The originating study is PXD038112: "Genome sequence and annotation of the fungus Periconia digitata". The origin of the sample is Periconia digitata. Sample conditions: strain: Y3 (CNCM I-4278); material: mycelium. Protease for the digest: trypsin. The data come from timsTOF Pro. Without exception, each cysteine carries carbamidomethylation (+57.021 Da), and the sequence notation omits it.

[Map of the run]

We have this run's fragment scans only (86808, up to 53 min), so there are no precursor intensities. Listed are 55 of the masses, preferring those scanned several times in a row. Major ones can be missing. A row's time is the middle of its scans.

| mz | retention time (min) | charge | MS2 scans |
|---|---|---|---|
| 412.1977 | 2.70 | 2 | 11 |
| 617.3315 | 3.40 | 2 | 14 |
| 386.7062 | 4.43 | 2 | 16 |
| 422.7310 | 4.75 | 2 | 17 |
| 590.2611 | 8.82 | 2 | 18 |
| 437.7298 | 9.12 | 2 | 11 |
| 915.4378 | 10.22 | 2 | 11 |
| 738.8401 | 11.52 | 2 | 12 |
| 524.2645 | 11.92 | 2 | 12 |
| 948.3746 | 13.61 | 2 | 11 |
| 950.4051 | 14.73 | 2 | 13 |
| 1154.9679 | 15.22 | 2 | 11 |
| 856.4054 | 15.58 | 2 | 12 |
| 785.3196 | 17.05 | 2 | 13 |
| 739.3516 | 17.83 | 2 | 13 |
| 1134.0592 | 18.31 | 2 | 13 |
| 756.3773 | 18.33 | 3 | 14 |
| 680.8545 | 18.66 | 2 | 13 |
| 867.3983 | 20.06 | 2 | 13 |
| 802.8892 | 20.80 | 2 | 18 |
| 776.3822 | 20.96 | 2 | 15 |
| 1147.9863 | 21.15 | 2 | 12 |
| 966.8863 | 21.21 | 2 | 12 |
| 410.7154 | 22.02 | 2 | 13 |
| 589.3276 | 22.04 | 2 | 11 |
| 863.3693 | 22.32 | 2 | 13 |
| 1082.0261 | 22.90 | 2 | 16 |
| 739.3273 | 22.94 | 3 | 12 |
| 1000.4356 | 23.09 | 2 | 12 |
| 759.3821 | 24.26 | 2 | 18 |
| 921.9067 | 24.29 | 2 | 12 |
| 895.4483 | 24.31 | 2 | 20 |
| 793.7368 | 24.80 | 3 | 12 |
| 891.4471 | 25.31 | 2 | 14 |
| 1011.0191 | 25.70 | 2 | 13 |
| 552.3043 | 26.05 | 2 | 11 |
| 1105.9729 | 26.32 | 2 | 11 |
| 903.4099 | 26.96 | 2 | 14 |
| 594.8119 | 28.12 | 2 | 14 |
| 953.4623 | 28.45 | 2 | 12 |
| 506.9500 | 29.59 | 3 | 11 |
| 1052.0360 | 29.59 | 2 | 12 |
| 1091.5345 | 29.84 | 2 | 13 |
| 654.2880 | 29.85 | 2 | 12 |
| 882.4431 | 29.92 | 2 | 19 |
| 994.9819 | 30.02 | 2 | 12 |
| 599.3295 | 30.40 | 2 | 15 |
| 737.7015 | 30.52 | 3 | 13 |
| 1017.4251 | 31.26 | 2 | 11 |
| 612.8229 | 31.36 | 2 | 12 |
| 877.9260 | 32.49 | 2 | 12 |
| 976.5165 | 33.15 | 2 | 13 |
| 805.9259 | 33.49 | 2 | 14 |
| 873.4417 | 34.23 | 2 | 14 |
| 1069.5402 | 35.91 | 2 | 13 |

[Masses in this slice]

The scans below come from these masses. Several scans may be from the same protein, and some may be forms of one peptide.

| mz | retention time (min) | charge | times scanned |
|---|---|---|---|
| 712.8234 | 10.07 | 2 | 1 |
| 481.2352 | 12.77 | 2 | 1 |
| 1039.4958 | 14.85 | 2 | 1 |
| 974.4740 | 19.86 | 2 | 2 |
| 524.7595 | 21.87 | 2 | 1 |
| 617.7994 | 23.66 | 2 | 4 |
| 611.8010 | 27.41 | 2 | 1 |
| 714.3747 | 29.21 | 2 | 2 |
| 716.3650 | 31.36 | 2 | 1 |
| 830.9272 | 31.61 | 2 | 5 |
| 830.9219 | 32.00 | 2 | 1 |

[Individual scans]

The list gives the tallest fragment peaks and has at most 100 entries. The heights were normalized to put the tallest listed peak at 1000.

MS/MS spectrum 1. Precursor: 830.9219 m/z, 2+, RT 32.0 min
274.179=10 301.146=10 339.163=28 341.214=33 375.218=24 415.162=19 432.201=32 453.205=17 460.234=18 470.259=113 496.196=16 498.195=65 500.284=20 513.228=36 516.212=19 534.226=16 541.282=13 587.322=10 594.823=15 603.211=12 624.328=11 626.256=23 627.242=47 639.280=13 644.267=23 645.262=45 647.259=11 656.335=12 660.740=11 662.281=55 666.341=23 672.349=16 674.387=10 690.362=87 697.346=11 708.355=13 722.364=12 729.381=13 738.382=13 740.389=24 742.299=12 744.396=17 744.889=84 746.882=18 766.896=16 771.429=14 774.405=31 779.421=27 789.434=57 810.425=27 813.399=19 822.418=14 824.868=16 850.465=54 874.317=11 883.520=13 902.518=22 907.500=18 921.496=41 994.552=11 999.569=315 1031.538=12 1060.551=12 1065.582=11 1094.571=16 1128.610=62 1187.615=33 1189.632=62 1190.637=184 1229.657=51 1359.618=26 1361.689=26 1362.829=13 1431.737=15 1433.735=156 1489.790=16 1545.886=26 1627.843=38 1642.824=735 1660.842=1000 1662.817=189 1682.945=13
Peptide: QTAMTEPLVDTVDLK
Reliability: 0.99
Annotated peaks:
1660.842 prec
999.569 y9
690.362 y6
1128.610 y10
789.434 y7
662.281 b6
1229.657 y11
645.262 b6-NH3
375.218 y3
644.267 b6-H2O
902.518 y8
500.284 y9(2+)
415.162 b4-NH3
516.212 b5-NH3
766.896 y14(2+)
672.349 y6-H2O
1431.737 y13
822.418 prec-NH3(2+)
771.429 y7-H2O
742.299 b7-NH3
301.146 b3

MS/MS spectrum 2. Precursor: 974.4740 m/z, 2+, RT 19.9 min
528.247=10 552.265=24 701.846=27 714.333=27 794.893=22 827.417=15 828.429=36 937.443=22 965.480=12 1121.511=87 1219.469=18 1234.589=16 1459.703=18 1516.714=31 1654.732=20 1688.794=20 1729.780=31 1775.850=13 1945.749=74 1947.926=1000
Peptide: TASTAGGPAIGQANAQEEFK
Reliability: 0.90
Annotated peaks:
1947.926 prec
1121.511 y10
1516.714 y15
714.333 b9
701.846 y13(2+)
552.265 y4
1688.794 y17
1654.732 b18
1459.703 y14
1234.589 y11
827.417 b10
1775.850 y18

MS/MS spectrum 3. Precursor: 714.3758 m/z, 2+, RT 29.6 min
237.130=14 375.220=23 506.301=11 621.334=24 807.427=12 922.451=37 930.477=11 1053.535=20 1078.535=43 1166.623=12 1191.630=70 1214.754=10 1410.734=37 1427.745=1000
Peptide: HVIGVDMSTIIDK
Reliability: 0.99
Annotated peaks:
1427.745 prec
1191.630 y11
1078.535 y10
922.451 y8
621.334 b6
375.220 y3
1053.535 b10
237.130 b2
807.427 y7
1166.623 b11
506.301 b5

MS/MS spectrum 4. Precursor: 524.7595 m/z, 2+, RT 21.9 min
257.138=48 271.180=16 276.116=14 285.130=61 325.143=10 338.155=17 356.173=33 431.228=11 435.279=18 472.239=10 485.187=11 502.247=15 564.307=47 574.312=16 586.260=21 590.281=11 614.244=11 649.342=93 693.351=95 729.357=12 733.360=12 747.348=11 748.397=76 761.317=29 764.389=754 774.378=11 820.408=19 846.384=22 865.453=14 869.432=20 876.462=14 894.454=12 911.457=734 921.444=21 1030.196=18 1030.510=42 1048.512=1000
Peptide: HFAEEFLR
Reliability: 0.99
Annotated peaks:
1048.512 prec
764.389 y6
911.457 y7
693.351 y5
285.130 b2
257.138 a2
564.307 y4
356.173 b3
761.317 b6
586.260 a5
435.279 y3
338.155 b3-H2O
271.180 y2-NH3
747.348 y6-NH3
614.244 b5

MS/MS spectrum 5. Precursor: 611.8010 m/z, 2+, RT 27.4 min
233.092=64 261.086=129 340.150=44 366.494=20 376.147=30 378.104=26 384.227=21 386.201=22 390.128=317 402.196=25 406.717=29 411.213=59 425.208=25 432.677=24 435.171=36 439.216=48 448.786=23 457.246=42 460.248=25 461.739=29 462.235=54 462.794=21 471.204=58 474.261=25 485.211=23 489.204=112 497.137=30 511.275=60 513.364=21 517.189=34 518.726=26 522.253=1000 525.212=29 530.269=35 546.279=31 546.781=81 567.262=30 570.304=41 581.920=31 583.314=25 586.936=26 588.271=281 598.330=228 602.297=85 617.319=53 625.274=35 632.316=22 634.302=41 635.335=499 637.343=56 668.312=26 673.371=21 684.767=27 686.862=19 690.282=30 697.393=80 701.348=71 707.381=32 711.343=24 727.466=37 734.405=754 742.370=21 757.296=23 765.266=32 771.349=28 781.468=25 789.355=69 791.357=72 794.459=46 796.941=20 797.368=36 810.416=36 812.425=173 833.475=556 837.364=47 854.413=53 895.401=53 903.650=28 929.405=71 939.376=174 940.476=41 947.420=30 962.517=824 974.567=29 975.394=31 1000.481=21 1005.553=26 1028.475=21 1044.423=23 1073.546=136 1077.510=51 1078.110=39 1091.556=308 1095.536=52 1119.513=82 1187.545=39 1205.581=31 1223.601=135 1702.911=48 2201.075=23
Peptide: MEEVVLPYDK
Reliability: 0.99
Annotated peaks:
522.253 y4
962.517 y8
734.405 y6
833.475 y7
635.335 y5
390.128 b3
1091.556 y9
588.271 b5
1073.546 y9-H2O
261.086 b2
489.204 b4
701.348 b6
233.092 a2
617.319 y5-H2O
546.279 y9(2+)
376.147 internal PYD
425.208 y3

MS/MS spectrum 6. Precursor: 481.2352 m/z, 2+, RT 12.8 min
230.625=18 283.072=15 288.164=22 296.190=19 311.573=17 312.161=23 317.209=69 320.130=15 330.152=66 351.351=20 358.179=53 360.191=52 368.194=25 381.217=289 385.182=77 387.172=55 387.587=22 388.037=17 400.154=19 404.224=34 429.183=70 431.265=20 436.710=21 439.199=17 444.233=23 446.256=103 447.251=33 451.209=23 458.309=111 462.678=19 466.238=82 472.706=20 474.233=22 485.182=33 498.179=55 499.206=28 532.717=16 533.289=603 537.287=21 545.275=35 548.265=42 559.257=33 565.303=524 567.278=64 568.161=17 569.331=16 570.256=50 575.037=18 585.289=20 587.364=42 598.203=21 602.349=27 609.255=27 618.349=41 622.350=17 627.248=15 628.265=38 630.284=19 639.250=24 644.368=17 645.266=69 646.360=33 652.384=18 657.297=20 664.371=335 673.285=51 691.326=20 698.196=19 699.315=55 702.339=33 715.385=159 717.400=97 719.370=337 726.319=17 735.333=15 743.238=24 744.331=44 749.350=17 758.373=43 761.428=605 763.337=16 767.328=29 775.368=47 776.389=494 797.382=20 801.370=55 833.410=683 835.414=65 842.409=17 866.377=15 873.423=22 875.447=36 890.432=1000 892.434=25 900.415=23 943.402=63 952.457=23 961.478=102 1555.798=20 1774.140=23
Peptide: AGGGWSEVAK
Reliability: 0.99
Annotated peaks:
890.432 y9
833.410 y8
533.289 y5
776.389 y7
719.370 y6
446.256 y4
429.183 b5
645.266 b7
360.191 y6(2+)
744.331 b8
758.373 y7-H2O
702.339 y6-NH3
873.423 y9-NH3
436.710 y9-H2O(2+)
726.319 b8-H2O
627.248 b7-H2O

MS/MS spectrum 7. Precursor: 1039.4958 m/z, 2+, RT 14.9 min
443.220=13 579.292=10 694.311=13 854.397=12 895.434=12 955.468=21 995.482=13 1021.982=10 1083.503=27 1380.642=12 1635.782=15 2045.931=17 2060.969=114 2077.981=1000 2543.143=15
Peptide: SGQVAQQQQQTSLDNGNFK
Reliability: 0.90
Annotated peaks:
1083.503 b10
955.468 b9
1635.782 y14
694.311 y6
443.220 b5
995.482 y9
579.292 y5

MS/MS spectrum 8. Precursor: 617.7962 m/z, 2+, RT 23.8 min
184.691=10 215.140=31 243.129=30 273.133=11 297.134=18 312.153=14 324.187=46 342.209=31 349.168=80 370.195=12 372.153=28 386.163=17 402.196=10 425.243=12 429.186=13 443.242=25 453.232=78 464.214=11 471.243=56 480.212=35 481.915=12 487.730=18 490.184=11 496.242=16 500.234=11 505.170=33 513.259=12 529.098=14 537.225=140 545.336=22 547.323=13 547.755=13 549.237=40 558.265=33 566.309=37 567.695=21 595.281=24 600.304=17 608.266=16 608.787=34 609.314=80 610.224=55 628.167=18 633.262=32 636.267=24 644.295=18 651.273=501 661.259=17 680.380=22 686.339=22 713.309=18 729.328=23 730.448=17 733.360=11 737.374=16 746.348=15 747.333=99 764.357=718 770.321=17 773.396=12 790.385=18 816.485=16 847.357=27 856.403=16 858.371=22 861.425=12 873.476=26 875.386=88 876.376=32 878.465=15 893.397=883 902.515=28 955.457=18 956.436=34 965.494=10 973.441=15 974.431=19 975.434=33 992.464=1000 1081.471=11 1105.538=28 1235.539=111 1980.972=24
Peptide: EIVELNGMSDK
Reliability: 0.99
Annotated peaks:
992.464 y9
893.397 y8
764.357 y7
651.273 y6
537.225 y5
747.333 y7-NH3
875.386 y8-H2O
349.168 y3
453.232 b4-H2O
471.243 b4
324.187 b3-H2O
566.309 b5-H2O
480.212 y4
956.436 b9-NH3
608.787 prec-H2O(2+)
975.434 y9-NH3
876.376 y8-NH3
633.262 y6-H2O
215.140 a2
243.129 b2
1105.538 y10
955.457 b9-H2O
487.730 y9-H2O(2+)
737.374 b7-H2O
973.441 b9
746.348 y7-H2O

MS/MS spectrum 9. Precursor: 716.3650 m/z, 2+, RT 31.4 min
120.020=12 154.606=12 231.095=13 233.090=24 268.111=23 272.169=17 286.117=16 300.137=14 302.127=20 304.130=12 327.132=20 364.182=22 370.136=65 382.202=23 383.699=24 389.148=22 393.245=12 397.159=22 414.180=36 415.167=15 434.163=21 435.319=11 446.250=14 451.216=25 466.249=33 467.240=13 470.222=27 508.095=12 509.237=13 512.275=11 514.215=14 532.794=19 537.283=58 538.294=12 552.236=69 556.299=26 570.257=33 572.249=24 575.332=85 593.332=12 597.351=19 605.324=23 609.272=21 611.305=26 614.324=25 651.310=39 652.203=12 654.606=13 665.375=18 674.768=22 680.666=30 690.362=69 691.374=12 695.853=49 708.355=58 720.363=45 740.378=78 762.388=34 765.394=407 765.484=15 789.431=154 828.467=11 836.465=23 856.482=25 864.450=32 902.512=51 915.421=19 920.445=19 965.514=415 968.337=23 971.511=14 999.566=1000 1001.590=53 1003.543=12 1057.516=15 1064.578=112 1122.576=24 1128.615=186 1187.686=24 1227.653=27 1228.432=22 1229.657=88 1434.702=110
Relative to scan 1, the neutral mass is about 229.11 Da lighter. The peaks in common include scan 1's y6, y7, y8, y9, y10 and y11.
Peptide: AMTEPLVDTVDLK
Reliability: 0.99
Annotated peaks:
999.566 y9
1128.615 y10
789.431 y7
1229.657 y11
575.332 y5
690.362 y6
902.512 y8
556.299 y10-NH3(2+)
286.117 b3-H2O
1057.516 b10
304.130 b3

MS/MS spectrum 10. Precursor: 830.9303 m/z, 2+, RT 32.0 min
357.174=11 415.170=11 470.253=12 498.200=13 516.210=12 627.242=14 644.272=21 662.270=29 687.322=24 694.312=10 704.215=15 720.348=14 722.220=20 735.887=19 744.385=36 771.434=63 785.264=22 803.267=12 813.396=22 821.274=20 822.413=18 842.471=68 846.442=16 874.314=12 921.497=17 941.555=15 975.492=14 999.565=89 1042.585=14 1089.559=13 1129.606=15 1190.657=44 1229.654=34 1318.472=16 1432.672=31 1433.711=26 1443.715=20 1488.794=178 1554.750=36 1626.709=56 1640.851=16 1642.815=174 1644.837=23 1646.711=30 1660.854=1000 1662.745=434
Same precursor as scan 1 and at about the same time. The peaks in common include scan 1's b6, y9 and y11.
Peptide: QTAMTEPLVDTVDLK
Reliability: 0.60
Annotated peaks:
1660.854 prec
999.565 y9
771.434 y7-H2O
1229.654 y11
662.270 b6
644.272 b6-H2O
822.413 prec-NH3(2+)
516.210 b5-NH3
415.170 b4-NH3

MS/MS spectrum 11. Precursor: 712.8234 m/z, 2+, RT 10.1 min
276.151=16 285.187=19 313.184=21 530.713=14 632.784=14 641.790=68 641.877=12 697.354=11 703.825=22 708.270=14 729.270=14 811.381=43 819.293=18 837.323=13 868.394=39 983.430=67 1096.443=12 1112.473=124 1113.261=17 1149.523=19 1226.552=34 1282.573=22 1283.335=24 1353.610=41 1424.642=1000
Peptide: AAGIEDGDYKEEK
Reliability: 0.99
Annotated peaks:
1424.642 prec
1112.473 y9
641.790 y11(2+)
983.430 y8
811.381 y6
1353.610 y12
868.394 y7
703.825 prec-H2O(2+)
1282.573 y11
313.184 b4
1149.523 b11
276.151 y2
632.784 y11-H2O(2+)

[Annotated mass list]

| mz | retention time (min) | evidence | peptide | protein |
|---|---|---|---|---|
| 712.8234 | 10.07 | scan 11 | AAGIEDGDYKEEK | Protein arginine N-methyltransferase domain-containing protein (A0A9W4XW30) |
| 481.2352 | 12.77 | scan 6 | AGGGWSEVAK | GYF domain-containing protein (A0A9W4XV68) |
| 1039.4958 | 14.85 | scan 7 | SGQVAQQQQQTSLDNGNFK | GYF domain-containing protein (A0A9W4XV68) |
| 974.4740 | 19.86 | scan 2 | TASTAGGPAIGQANAQEEFK | GYF domain-containing protein (A0A9W4XV68) |
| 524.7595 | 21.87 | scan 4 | HFAEEFLR | GYF domain-containing protein (A0A9W4XV68) |
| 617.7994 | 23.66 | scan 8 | EIVELNGMSDK | Protein arginine N-methyltransferase domain-containing protein (A0A9W4XW30) |
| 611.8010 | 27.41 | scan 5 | MEEVVLPYDK | Protein arginine N-methyltransferase domain-containing protein (A0A9W4XW30) |
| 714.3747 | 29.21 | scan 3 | HVIGVDMSTIIDK | Protein arginine N-methyltransferase domain-containing protein (A0A9W4XW30) |
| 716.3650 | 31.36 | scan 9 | AMTEPLVDTVDLK | Protein arginine N-methyltransferase domain-containing protein (A0A9W4XW30) |
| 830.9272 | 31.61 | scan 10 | QTAMTEPLVDTVDLK (uncertain) | Protein arginine N-methyltransferase domain-containing protein (A0A9W4XW30), if the peptide is right |
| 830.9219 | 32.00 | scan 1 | QTAMTEPLVDTVDLK | Protein arginine N-methyltransferase domain-containing protein (A0A9W4XW30) |

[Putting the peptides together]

- Scans 1, 3, 5, 8, 9 and 11: 6 peptides of Protein arginine N-methyltransferase domain-containing protein (PDIGIT_LOCUS13396, A0A9W4XW30). These scans cover residues 86-98, 101-111, 119-128, 173-185 and 202-216 of its 346 residues. Scan 10 may belong here too.
- Scans 2, 4, 6 and 7: 4 peptides of GYF domain-containing protein (PDIGIT_LOCUS7171, A0A9W4XV68). These scans cover residues 1415-1434, 1483-1490, 1513-1522 and 1524-1542 of its 1553 residues.